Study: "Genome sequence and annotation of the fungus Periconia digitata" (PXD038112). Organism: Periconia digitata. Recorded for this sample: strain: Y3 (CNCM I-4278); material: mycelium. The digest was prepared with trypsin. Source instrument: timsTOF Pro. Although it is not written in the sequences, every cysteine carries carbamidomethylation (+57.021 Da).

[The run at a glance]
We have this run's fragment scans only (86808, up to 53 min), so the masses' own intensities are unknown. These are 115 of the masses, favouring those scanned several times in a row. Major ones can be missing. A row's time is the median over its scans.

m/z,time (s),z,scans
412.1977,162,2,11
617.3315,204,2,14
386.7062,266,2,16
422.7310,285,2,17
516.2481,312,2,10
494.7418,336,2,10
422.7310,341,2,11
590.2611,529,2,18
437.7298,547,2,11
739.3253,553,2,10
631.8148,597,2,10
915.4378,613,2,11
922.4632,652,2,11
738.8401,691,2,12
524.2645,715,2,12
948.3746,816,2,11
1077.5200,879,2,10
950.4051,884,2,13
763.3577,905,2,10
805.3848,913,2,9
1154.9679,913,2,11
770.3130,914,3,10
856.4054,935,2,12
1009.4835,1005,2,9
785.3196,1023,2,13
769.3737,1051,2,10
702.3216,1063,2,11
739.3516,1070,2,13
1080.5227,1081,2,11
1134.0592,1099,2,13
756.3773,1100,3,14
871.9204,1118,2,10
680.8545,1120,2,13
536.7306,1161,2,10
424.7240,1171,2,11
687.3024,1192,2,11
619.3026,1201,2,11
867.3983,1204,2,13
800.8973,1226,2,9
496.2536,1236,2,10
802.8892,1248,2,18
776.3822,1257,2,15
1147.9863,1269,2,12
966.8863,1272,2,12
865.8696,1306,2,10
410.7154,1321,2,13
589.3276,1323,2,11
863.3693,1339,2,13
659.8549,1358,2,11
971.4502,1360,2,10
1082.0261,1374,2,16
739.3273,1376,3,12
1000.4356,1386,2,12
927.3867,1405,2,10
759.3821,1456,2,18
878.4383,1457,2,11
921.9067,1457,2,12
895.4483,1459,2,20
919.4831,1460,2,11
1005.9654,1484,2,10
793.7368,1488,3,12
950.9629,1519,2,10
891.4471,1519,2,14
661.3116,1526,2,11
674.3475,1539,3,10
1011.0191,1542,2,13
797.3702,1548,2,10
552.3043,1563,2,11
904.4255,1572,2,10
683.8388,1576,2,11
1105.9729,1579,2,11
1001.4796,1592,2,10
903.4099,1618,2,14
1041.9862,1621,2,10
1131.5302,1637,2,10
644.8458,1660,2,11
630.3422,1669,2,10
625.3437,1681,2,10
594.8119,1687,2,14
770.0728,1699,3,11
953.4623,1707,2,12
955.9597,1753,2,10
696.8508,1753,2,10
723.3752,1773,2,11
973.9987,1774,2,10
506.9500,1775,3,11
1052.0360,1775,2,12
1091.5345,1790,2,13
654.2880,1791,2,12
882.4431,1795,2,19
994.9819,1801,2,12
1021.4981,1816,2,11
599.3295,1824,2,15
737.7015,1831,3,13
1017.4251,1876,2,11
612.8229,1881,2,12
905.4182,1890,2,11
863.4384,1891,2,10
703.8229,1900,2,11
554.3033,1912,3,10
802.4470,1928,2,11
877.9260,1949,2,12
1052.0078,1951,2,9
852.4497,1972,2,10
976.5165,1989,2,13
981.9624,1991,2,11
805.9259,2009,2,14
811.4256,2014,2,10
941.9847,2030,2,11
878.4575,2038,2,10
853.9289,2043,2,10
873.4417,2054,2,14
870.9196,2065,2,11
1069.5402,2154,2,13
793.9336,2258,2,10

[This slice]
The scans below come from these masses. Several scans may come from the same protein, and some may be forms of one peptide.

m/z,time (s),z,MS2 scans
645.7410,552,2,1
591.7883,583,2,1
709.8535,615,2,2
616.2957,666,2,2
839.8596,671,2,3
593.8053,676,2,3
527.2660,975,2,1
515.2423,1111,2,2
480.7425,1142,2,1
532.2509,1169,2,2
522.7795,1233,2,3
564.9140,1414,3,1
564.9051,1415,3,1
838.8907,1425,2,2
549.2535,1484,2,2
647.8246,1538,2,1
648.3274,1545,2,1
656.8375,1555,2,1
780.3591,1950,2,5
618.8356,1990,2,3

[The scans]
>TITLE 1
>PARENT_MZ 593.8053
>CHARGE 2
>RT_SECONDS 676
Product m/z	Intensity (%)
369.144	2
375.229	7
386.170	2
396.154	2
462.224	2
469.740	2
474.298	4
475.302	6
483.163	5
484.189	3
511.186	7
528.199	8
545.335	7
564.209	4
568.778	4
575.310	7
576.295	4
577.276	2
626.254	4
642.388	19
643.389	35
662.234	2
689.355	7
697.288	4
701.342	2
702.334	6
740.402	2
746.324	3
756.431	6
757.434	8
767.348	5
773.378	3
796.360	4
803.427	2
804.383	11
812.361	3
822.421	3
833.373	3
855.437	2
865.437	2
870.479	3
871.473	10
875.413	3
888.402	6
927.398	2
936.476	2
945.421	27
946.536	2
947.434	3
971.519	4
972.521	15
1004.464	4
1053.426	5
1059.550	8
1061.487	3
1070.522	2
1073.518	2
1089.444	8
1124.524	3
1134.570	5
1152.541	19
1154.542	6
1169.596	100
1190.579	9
First choice: QSTNNPAVLSR, good, 90%
Source protein: protein kinase C (PDIGIT_LOCUS698, A0A9W4U1V7)
Interpreted peaks:
- 375.229: y3
- 474.298: y4
- 528.199: b5-NH3
- 545.335: y5
- 642.388: y6
- 756.431: y7
- 870.479: y8
- 971.519: y9

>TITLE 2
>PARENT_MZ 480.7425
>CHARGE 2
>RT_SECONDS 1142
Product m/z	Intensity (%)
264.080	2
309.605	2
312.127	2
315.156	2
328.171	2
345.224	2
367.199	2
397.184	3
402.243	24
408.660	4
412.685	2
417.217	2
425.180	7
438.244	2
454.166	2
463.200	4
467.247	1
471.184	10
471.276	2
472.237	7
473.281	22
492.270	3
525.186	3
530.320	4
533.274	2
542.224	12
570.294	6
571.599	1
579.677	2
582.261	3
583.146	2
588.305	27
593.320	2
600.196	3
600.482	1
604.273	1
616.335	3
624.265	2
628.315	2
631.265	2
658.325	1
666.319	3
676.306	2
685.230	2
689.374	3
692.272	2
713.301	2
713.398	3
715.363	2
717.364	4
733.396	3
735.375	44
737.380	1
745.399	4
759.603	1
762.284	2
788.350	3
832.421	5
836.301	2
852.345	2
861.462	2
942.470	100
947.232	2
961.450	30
First choice: QPFDAGLGR, firm, 99%
Source protein: protein kinase C (PDIGIT_LOCUS698, A0A9W4U1V7)
Interpreted peaks:
- 345.224: y3
- 402.243: y4
- 471.184: b4-NH3
- 472.237: p-NH3++
- 473.281: y5
- 542.224: b5-NH3
- 570.294: y6-H2O
- 588.305: y6
- 717.364: y7-H2O
- 735.375: y7
- 832.421: y8

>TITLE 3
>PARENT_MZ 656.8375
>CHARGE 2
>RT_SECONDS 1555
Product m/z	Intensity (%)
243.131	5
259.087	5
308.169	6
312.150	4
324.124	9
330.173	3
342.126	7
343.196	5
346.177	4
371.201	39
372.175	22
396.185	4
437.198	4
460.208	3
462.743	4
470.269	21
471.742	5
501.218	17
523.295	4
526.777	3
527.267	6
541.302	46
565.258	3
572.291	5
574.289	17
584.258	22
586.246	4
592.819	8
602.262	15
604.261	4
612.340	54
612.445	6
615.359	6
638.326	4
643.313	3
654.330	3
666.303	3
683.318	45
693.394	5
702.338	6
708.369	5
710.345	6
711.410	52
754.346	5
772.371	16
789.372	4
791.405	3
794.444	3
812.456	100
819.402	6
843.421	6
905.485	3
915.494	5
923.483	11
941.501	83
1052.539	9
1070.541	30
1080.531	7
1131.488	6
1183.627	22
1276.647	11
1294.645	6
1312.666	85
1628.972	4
First choice: [+42.0106]-SLEETVAAVHSK, firm, 99%
Source protein: protein kinase C (PDIGIT_LOCUS698, A0A9W4U1V7)
Interpreted peaks:
- 243.131: b2
- 308.169: internal-AVH
- 343.196: internal-TVAA
- 371.201: y3
- 372.175: b3
- 462.743: y9-NH3++
- 470.269: y4
- 501.218: b4
- 523.295: y5-H2O
- 526.777: y10-H2O++
- 527.267: y10-NH3++
- 541.302: y5
- 584.258: b5-H2O
- 602.262: b5
- 612.340: y6
- 683.318: b6-H2O
- 693.394: y7-H2O
- 711.410: y7
- 754.346: b7-H2O
- 772.371: b7
- 794.444: y8-H2O
- 812.456: y8
- 923.483: y9-H2O
- 941.501: y9
- 1052.539: y10-H2O
- 1070.541: y10
- 1183.627: y11
- 1312.666: p

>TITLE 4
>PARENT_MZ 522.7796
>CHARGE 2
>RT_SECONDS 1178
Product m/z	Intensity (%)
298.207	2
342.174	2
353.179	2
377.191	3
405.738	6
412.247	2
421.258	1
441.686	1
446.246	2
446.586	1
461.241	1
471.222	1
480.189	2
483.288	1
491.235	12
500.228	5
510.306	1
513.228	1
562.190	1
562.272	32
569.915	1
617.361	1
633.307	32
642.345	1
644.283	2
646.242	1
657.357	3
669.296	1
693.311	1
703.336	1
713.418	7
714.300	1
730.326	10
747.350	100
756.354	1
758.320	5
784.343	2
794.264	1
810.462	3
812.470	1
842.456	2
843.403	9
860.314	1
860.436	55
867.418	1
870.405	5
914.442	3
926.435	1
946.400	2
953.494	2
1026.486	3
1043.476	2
First choice: ALINAANAMR, firm, 99%
Source protein: protein kinase C (PDIGIT_LOCUS698, A0A9W4U1V7)
Interpreted peaks:
- 298.207: b3
- 377.191: y3
- 412.247: b4
- 483.288: b5
- 491.235: y4
- 562.272: y5
- 633.307: y6
- 730.326: y7-NH3
- 747.350: y7
- 843.403: y8-NH3
- 860.436: y8

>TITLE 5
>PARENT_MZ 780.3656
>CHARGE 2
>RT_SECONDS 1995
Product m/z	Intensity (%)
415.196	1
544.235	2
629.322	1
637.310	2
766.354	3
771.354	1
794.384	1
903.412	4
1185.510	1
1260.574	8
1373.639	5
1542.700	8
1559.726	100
First choice: WLDEIHEFDIDK, firm, 99%
Source protein: protein kinase C (PDIGIT_LOCUS698, A0A9W4U1V7)
Interpreted peaks:
- 415.196: b3
- 544.235: b4
- 637.310: y5
- 766.354: y6
- 771.354: p-H2O++
- 794.384: b6
- 903.412: y7
- 1185.510: b9
- 1260.574: y10
- 1373.639: y11
- 1559.726: p

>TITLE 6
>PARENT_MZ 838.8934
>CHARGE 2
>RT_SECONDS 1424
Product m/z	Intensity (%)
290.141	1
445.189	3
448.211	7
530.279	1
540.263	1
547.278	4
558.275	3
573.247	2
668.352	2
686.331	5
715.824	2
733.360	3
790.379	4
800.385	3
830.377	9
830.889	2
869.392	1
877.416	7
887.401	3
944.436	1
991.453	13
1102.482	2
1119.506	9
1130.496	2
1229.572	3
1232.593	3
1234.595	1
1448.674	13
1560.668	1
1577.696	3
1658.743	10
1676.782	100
First choice: VESELQNSGWVSADR, firm, 99%
Source protein: protein kinase C (PDIGIT_LOCUS698, A0A9W4U1V7)
Interpreted peaks:
- 290.141: y2
- 445.189: b4
- 448.211: y4
- 530.279: a5
- 540.263: b5-H2O
- 547.278: y5
- 558.275: b5
- 686.331: b6
- 715.824: y13-H2O++
- 733.360: y6
- 790.379: y7
- 800.385: b7
- 830.377: p-NH3++
- 869.392: b8-H2O
- 877.416: y8
- 887.401: b8
- 944.436: b9
- 991.453: y9
- 1102.482: y10-NH3
- 1119.506: y10
- 1130.496: b10
- 1229.572: b11
- 1232.593: y11
- 1448.674: y13
- 1560.668: y14-NH3
- 1577.696: y14
- 1676.782: p

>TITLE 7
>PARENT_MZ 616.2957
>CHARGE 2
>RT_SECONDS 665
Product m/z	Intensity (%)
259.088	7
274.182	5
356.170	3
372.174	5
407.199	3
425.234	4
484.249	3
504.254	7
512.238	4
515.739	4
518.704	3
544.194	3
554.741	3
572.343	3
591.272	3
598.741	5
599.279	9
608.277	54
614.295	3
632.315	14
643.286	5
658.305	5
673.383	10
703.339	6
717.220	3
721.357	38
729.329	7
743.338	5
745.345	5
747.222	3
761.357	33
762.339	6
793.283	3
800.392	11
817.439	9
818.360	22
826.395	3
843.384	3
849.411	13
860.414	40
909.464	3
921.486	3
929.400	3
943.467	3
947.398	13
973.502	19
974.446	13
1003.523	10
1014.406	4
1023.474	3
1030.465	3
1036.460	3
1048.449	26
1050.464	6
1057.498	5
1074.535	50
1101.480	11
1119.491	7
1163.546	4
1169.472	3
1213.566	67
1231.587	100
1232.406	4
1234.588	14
First choice: EEIVEQYGHK, firm, 99%
Source protein: protein kinase C (PDIGIT_LOCUS698, A0A9W4U1V7)
Interpreted peaks:
- 259.088: b2
- 372.174: b3
- 504.254: y4
- 632.315: y5
- 743.338: y6-H2O
- 761.357: y6
- 843.384: y7-NH3
- 860.414: y7
- 973.502: y8
- 1231.587: p
Probable co-eluting peptide: LATEDENADVR, 2+, precursor 616.79. Ions: y7 818.360, y8 947.398, y9 1048.449, y10 1119.491

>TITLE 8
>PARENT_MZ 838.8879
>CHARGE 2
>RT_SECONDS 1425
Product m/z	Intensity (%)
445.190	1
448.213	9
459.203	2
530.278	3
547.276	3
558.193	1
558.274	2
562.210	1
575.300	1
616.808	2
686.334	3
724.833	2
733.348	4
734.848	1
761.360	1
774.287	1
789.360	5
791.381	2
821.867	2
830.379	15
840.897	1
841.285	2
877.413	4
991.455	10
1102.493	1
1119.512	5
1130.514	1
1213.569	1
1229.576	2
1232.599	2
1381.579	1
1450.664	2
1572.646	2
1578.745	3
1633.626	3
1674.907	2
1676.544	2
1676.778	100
Same precursor as scan 6 and at about the same time. Shared peaks include that scan's b10, b11, y4, y5, y8, y9, y10 and y11.
First choice: VESELQNSGWVSADR, firm, 99%
Source protein: protein kinase C (PDIGIT_LOCUS698, A0A9W4U1V7)
Interpreted peaks:
- 445.190: b4
- 448.213: y4
- 459.203: internal-ESEL
- 530.278: a5
- 547.276: y5
- 558.274: b5
- 616.808: y11++
- 686.334: b6
- 724.833: y13++
- 789.360: y14++
- 830.379: p-NH3++
- 877.413: y8
- 991.455: y9
- 1102.493: y10-NH3
- 1119.512: y10
- 1130.514: b10
- 1229.576: b11
- 1232.599: y11
- 1676.778: p

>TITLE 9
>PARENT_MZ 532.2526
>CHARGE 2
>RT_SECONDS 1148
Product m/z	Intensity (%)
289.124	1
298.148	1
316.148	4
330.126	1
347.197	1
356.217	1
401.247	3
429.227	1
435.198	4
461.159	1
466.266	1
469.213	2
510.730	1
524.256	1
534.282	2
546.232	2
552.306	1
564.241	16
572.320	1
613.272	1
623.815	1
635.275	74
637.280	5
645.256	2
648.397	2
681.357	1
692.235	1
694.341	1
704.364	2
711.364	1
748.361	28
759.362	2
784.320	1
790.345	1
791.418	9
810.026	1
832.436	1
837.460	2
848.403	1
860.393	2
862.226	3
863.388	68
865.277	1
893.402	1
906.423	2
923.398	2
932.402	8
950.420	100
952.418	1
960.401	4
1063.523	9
First choice: ISDIAEEMR, firm, 99%
Source protein: protein kinase C (PDIGIT_LOCUS698, A0A9W4U1V7)
Interpreted peaks:
- 316.148: b3
- 330.126: internal-AEE
- 429.227: b4
- 435.198: y3
- 546.232: y4-H2O
- 564.241: y4
- 635.275: y5
- 748.361: y6
- 863.388: y7
- 932.402: y8-H2O
- 950.420: y8

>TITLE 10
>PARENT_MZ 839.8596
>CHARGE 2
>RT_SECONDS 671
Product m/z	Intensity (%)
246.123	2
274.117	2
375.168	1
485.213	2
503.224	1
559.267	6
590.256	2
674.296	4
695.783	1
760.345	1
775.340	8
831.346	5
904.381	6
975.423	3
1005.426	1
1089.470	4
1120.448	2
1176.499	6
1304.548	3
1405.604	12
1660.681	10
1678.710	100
First choice: CITQSNAETDPDEAK, firm, 99%
Source protein: protein kinase C (PDIGIT_LOCUS698, A0A9W4U1V7)
Interpreted peaks:
- 246.123: a2
- 274.117: b2
- 375.168: b3
- 485.213: b4-H2O
- 503.224: b4
- 559.267: y5
- 590.256: b5
- 674.296: y6
- 775.340: b7
- 831.346: p-NH3++
- 904.381: b8
- 975.423: y9
- 1005.426: b9
- 1089.470: y10
- 1120.448: b10
- 1176.499: y11
- 1304.548: y12
- 1405.604: y13
- 1678.710: p

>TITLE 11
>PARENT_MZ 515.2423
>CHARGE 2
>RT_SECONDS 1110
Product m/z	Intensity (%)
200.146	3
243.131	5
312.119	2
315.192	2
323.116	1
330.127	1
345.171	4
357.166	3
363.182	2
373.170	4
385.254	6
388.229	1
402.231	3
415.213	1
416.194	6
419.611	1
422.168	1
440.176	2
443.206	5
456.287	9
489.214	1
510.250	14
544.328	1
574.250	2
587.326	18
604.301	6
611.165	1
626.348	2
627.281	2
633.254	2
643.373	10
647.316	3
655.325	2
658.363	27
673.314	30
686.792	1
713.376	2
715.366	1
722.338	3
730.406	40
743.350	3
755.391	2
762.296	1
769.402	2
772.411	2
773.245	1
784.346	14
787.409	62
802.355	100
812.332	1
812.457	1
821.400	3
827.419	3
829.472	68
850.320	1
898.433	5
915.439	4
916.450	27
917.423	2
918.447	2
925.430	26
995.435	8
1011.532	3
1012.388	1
First choice: NIEYFESK, good, 95%
Source protein: protein kinase C (PDIGIT_LOCUS698, A0A9W4U1V7)
Interpreted peaks:
- 345.171: y3-H2O
- 363.182: y3
- 422.168: internal-EYF-H2O
- 440.176: internal-EYF
- 510.250: y4
- 673.314: y5
- 784.346: y6-H2O
- 802.355: y6
- 915.439: y7
Probable co-eluting peptide: IEEAMAPIR, 2+, precursor 515.27. Ions: b2 243.131, y3 385.254, y4 456.287, b5 574.250, y5 587.326, y6 658.363, y7 787.409, y8 916.450

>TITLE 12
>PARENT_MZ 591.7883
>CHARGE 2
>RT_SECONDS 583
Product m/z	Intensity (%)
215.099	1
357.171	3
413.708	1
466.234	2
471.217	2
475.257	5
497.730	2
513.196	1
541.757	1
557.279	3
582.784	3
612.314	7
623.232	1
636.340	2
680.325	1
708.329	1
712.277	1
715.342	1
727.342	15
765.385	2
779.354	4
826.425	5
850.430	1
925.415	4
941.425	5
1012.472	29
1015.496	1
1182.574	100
First choice: AVADVDHAATGR, firm, 99%
Source protein: protein kinase C (PDIGIT_LOCUS698, A0A9W4U1V7)
Interpreted peaks:
- 215.099: internal-DV
- 357.171: b4
- 413.708: y8++
- 471.217: y9++
- 475.257: y5
- 497.730: y10-H2O++
- 582.784: p-H2O++
- 612.314: y6
- 680.325: a7
- 708.329: b7
- 727.342: y7
- 779.354: b8
- 826.425: y8
- 941.425: y9
- 1012.472: y10
- 1182.574: p

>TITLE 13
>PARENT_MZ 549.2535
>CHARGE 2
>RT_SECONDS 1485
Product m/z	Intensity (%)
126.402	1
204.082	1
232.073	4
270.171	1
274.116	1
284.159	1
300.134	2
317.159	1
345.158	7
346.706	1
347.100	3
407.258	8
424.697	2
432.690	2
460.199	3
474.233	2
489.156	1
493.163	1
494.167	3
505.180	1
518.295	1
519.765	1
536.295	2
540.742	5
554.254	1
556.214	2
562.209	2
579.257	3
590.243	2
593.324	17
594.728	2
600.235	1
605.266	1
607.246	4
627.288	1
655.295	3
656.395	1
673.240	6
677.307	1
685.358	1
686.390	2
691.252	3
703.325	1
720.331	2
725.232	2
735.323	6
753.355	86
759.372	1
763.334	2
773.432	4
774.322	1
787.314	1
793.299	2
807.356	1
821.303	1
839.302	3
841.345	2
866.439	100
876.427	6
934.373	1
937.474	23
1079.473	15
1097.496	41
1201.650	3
First choice: CALCGEFLK, firm, 99%
Source protein: protein kinase C (PDIGIT_LOCUS698, A0A9W4U1V7)
Interpreted peaks:
- 204.082: a2
- 232.073: b2
- 317.159: a3
- 345.158: b3
- 347.100: internal-CGE
- 407.258: y3
- 494.167: internal-CGEF
- 505.180: b4
- 518.295: y4-H2O
- 536.295: y4
- 540.742: p-NH3++
- 562.209: b5
- 593.324: y5
- 673.240: b6-H2O
- 691.252: b6
- 753.355: y6
- 866.439: y7
- 937.474: y8

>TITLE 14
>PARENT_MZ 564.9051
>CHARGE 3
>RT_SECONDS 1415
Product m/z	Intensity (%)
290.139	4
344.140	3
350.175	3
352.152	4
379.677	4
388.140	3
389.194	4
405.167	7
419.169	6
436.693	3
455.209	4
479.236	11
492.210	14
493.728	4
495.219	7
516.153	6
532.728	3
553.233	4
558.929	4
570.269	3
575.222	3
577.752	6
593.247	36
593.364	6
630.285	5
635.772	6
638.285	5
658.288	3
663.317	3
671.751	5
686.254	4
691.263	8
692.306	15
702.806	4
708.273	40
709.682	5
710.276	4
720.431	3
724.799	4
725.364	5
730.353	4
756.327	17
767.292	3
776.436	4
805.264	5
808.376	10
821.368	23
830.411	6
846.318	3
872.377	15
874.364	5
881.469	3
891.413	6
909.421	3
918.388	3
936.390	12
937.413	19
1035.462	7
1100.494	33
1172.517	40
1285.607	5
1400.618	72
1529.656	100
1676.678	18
First choice: YEDLHVDIDTSDDR, good, 90%
Source protein: protein kinase C (PDIGIT_LOCUS698, A0A9W4U1V7)
Interpreted peaks:
- 388.140: y3-NH3
- 405.167: y3
- 436.693: b7++
- 492.210: y4
- 495.219: internal-EDLH
- 577.752: y10-H2O++
- 593.247: y5
- 630.285: a5
- 635.772: b11-H2O++
- 658.288: b5
- 691.263: y6-NH3
- 692.306: y12-NH3++
- 708.273: y6
- 756.327: y13-H2O++
- 821.368: y7
- 872.377: b7
- 918.388: y8-H2O
- 936.390: y8
- 1035.462: y9
- 1100.494: b9
- 1172.517: y10
- 1285.607: y11
- 1400.618: y12
- 1529.656: y13

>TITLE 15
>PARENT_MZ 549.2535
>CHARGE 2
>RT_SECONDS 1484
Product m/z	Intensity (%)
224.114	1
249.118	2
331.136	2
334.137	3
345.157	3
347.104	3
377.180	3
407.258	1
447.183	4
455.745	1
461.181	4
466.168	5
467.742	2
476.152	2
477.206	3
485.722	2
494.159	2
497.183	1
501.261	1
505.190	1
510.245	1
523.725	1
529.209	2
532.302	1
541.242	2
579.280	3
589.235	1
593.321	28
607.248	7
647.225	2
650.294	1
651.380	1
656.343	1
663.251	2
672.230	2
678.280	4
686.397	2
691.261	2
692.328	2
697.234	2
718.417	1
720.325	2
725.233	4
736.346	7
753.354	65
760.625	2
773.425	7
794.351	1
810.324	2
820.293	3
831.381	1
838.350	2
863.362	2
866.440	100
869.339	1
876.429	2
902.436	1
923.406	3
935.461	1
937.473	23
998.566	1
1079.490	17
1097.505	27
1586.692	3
Same precursor as scan 13 and at about the same time. Recurring here: that scan's b3, b4, b6, y3, y5, y6, y7 and y8.
First choice: CALCGEFLK, firm, 99%
Source protein: protein kinase C (PDIGIT_LOCUS698, A0A9W4U1V7)
Interpreted peaks:
- 334.137: internal-GEF
- 345.157: b3
- 377.180: y6++
- 407.258: y3
- 505.190: b4
- 593.321: y5
- 663.251: a6
- 691.261: b6
- 753.354: y6
- 820.293: b7-H2O
- 866.440: y7
- 937.473: y8
- 1097.505: p

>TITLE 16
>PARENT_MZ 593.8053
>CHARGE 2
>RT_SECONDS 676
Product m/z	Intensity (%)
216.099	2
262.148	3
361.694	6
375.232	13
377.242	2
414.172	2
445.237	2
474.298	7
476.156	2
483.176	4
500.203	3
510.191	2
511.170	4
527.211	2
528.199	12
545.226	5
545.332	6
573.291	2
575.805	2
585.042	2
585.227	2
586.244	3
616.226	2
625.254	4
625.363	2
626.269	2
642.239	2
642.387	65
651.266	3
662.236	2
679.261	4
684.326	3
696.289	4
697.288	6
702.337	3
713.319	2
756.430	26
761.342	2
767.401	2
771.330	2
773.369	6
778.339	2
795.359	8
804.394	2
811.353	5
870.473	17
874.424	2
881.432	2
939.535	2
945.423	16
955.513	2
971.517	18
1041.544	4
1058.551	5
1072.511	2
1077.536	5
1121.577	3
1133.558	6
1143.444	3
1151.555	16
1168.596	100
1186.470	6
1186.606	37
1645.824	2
The same precursor as scan 1 and at about the same time. Shared peaks include that scan's y3, y4, y5, y6, y7, y8 and y9.
First choice: QSTNNPAVLSR, firm, 99%
Source protein: protein kinase C (PDIGIT_LOCUS698, A0A9W4U1V7)
Interpreted peaks:
- 216.099: b2
- 262.148: y2
- 375.232: y3
- 474.298: y4
- 527.211: b5-H2O
- 528.199: b5-NH3
- 545.226: b5
- 545.332: y5
- 625.254: b6-NH3
- 625.363: y6-NH3
- 642.387: y6
- 696.289: b7-NH3
- 713.319: b7
- 756.430: y7
- 795.359: b8-NH3
- 870.473: y8
- 971.517: y9
- 1058.551: y10
- 1186.606: p

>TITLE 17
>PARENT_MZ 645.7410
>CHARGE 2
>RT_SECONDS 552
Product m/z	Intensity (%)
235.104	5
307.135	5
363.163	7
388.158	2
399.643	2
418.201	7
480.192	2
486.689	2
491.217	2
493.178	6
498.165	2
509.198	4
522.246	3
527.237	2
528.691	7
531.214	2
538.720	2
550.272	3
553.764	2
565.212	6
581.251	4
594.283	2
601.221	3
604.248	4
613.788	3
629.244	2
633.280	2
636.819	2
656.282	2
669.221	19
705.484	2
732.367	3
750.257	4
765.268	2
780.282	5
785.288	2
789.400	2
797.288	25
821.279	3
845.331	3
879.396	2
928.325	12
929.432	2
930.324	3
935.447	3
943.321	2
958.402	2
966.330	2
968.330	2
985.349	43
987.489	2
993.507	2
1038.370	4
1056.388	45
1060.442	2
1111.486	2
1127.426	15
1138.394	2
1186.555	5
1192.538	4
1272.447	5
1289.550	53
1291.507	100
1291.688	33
First choice: YAAGMQCSDCK, firm, 99%
Source protein: protein kinase C (PDIGIT_LOCUS698, A0A9W4U1V7)
Interpreted peaks:
- 235.104: b2
- 307.135: y2
- 363.163: b4
- 493.178: y8++
- 509.198: y4
- 528.691: y9++
- 604.248: b6-H2O
- 669.221: y5
- 765.268: b7-NH3
- 797.288: y6
- 928.325: y7
- 966.330: b9-H2O
- 968.330: y8-NH3
- 985.349: y8
- 1038.370: y9-H2O
- 1056.388: y9
- 1127.426: y10

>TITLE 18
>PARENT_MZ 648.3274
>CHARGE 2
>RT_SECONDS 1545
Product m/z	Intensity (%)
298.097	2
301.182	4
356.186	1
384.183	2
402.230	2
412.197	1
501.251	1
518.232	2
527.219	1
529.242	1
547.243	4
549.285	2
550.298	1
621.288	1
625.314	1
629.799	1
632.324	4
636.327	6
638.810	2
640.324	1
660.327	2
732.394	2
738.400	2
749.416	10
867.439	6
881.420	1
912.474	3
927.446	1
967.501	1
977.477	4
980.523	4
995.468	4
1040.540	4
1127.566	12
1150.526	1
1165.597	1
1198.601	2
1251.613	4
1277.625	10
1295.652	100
First choice: PASQYLSFTPGK, good, 90%
Interpreted peaks:
- 301.182: y3
- 356.186: a4
- 384.183: b4
- 402.230: y4
- 529.242: b5-H2O
- 547.243: b5
- 636.327: y6
- 660.327: b6
- 732.394: y7-NH3
- 749.416: y7
- 912.474: y8
- 977.477: b9-H2O
- 995.468: b9
- 1040.540: y9
- 1127.566: y10
- 1198.601: y11
- 1295.652: p

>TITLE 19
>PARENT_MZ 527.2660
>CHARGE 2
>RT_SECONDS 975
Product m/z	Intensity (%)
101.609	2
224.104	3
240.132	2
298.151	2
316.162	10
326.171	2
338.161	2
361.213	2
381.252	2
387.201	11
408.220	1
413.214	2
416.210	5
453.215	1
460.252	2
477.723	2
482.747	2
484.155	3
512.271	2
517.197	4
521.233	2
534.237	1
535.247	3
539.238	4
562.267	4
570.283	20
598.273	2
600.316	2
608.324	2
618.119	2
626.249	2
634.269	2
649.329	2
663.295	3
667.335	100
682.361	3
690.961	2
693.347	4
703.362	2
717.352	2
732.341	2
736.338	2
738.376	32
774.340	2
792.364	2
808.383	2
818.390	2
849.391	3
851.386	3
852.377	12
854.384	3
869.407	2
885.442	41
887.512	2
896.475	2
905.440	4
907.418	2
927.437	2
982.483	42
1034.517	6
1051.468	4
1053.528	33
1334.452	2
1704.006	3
First choice: APFAPPGPGDK, firm, 99%
Source protein: protein kinase C (PDIGIT_LOCUS698, A0A9W4U1V7)
Interpreted peaks:
- 298.151: b3-H2O
- 316.162: b3
- 387.201: b4
- 413.214: internal-PFAP
- 416.210: y4
- 482.747: y10-H2O++
- 521.233: internal-PPGPGD
- 570.283: y6
- 649.329: y7-H2O
- 667.335: y7
- 717.352: b8-H2O
- 738.376: y8
- 885.442: y9
- 907.418: b10
- 982.483: y10
- 1053.528: p

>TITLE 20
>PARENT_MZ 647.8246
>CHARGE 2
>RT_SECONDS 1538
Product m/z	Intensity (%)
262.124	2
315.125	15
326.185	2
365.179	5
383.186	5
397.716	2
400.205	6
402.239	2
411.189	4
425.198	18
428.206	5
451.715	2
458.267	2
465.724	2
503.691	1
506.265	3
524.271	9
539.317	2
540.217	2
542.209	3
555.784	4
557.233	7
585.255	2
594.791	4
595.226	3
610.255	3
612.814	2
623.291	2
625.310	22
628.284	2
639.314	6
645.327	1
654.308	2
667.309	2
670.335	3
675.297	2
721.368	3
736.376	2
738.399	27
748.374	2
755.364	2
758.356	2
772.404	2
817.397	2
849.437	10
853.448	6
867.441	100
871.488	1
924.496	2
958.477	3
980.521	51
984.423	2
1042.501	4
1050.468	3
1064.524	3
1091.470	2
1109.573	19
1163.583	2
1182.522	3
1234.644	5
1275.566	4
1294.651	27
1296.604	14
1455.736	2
First choice: ANEIEITVYDK, firm, 99%
Source protein: protein kinase C (PDIGIT_LOCUS698, A0A9W4U1V7)
Interpreted peaks:
- 315.125: b3
- 411.189: b4-NH3
- 425.198: y3
- 428.206: b4
- 506.265: y4-H2O
- 524.271: y4
- 540.217: b5-NH3
- 625.310: y5
- 639.314: p-NH3++
- 670.335: b6
- 721.368: y6-NH3
- 738.399: y6
- 849.437: y7-H2O
- 867.441: y7
- 980.521: y8
- 1109.573: y9

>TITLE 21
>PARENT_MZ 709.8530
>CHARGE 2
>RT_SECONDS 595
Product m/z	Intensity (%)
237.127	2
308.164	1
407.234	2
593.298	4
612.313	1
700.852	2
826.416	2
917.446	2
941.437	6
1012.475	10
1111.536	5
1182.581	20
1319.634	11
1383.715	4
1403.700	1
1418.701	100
Compared with scan 12, the neutral mass is about 236.13 Da heavier. The peaks in common include that scan's y6, y8, y9 and y10. Shifted by that mass: scan 12's b4 to 593.298 (b6 here).
First choice: VHAVADVDHAATGR, firm, 99%
Source protein: protein kinase C (PDIGIT_LOCUS698, A0A9W4U1V7)
Interpreted peaks:
- 308.164: b3
- 407.234: b4
- 593.298: b6
- 612.313: y6
- 700.852: p-H2O++
- 826.416: y8
- 941.437: y9
- 1012.475: y10
- 1111.536: y11
- 1182.581: y12
- 1319.634: y13
- 1418.701: p

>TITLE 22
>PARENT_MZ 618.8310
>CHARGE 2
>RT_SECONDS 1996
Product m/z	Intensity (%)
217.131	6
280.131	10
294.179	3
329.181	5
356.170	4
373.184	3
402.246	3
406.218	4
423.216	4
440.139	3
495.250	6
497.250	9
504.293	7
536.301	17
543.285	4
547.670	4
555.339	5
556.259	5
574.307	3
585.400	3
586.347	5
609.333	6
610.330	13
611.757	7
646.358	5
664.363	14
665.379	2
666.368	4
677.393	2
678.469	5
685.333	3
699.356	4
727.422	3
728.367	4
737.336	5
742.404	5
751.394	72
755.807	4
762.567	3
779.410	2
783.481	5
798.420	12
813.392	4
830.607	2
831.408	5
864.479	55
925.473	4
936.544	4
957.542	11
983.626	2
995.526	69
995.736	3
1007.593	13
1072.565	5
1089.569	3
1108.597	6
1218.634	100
First choice: QLMLSQLEFK, firm, 99%
Source protein: protein kinase C (PDIGIT_LOCUS698, A0A9W4U1V7)
Interpreted peaks:
- 294.179: y2
- 329.181: internal-LSQ
- 356.170: b3-NH3
- 373.184: b3
- 423.216: y3
- 536.301: y4
- 610.330: p-NH3++
- 646.358: y5-H2O
- 664.363: y5
- 751.394: y6
- 864.479: y7
- 925.473: b8-H2O
- 995.526: y8
- 1072.565: b9-H2O
- 1108.597: y9

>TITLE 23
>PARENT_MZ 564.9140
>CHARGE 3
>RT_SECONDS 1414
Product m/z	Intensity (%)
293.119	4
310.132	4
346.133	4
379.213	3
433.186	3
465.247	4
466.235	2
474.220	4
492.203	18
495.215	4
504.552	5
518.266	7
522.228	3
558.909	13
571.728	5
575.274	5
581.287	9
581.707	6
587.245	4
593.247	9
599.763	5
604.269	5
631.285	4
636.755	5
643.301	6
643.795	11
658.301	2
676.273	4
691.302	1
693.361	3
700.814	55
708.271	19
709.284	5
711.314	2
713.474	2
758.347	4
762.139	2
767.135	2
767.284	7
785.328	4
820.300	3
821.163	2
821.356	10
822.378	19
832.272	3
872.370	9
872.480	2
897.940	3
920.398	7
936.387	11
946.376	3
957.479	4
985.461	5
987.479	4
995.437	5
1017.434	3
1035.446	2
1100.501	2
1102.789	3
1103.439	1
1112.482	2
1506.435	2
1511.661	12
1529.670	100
The same precursor as scan 14 and at about the same time. The peaks in common include that scan's b9, y4, y5, y6, y7, y8, y9 and y13.
First choice: YEDLHVDIDTSDDR, firm, 99%
Source protein: protein kinase C (PDIGIT_LOCUS698, A0A9W4U1V7)
Interpreted peaks:
- 293.119: b2
- 346.133: y6-NH3++
- 492.203: y4
- 495.215: internal-EDLH
- 558.909: p-H2O+++
- 593.247: y5
- 643.301: y11++
- 700.814: y12++
- 708.271: y6
- 821.356: y7
- 872.370: b7
- 936.387: y8
- 985.461: b8
- 1017.434: y9-H2O
- 1035.446: y9
- 1100.501: b9
- 1511.661: y13-H2O
- 1529.670: y13

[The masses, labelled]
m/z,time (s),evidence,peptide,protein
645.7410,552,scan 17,YAAGMQCSDCK,protein kinase C (A0A9W4U1V7)
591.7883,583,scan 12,AVADVDHAATGR,protein kinase C (A0A9W4U1V7)
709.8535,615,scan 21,VHAVADVDHAATGR,protein kinase C (A0A9W4U1V7)
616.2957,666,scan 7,EEIVEQYGHK,protein kinase C (A0A9W4U1V7)
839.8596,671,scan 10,CITQSNAETDPDEAK,protein kinase C (A0A9W4U1V7)
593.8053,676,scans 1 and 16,QSTNNPAVLSR,protein kinase C (A0A9W4U1V7)
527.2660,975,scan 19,APFAPPGPGDK,protein kinase C (A0A9W4U1V7)
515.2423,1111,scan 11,NIEYFESK,protein kinase C (A0A9W4U1V7)
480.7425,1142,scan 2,QPFDAGLGR,protein kinase C (A0A9W4U1V7)
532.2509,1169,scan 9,ISDIAEEMR,protein kinase C (A0A9W4U1V7)
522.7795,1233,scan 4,ALINAANAMR,protein kinase C (A0A9W4U1V7)
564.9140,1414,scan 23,YEDLHVDIDTSDDR,protein kinase C (A0A9W4U1V7)
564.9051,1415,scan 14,YEDLHVDIDTSDDR,protein kinase C (A0A9W4U1V7)
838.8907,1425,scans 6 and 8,VESELQNSGWVSADR,protein kinase C (A0A9W4U1V7)
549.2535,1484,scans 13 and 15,CALCGEFLK,protein kinase C (A0A9W4U1V7)
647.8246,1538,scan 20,ANEIEITVYDK,protein kinase C (A0A9W4U1V7)
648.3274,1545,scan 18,PASQYLSFTPGK,-
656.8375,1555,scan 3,[+42.0106]-SLEETVAAVHSK,protein kinase C (A0A9W4U1V7)
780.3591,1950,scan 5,WLDEIHEFDIDK,protein kinase C (A0A9W4U1V7)
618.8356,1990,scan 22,QLMLSQLEFK,protein kinase C (A0A9W4U1V7)

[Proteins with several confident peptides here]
- Scans 1, 2, 3, 4, 5, 6, 7, 8, 9, 10, 11, 12, 13, 14, 15, 16, 17, 19, 20, 21, 22 and 23: 18 peptides of protein kinase C (PDIGIT_LOCUS698, A0A9W4U1V7). These scans cover residues 2-13, 19-39, 50-57, 125-135, 160-169, 220-233, 255-268, 297-319, 334-342, 346-360, 438-446, 455-464, 476-495 and 510-524 of its 1170 residues.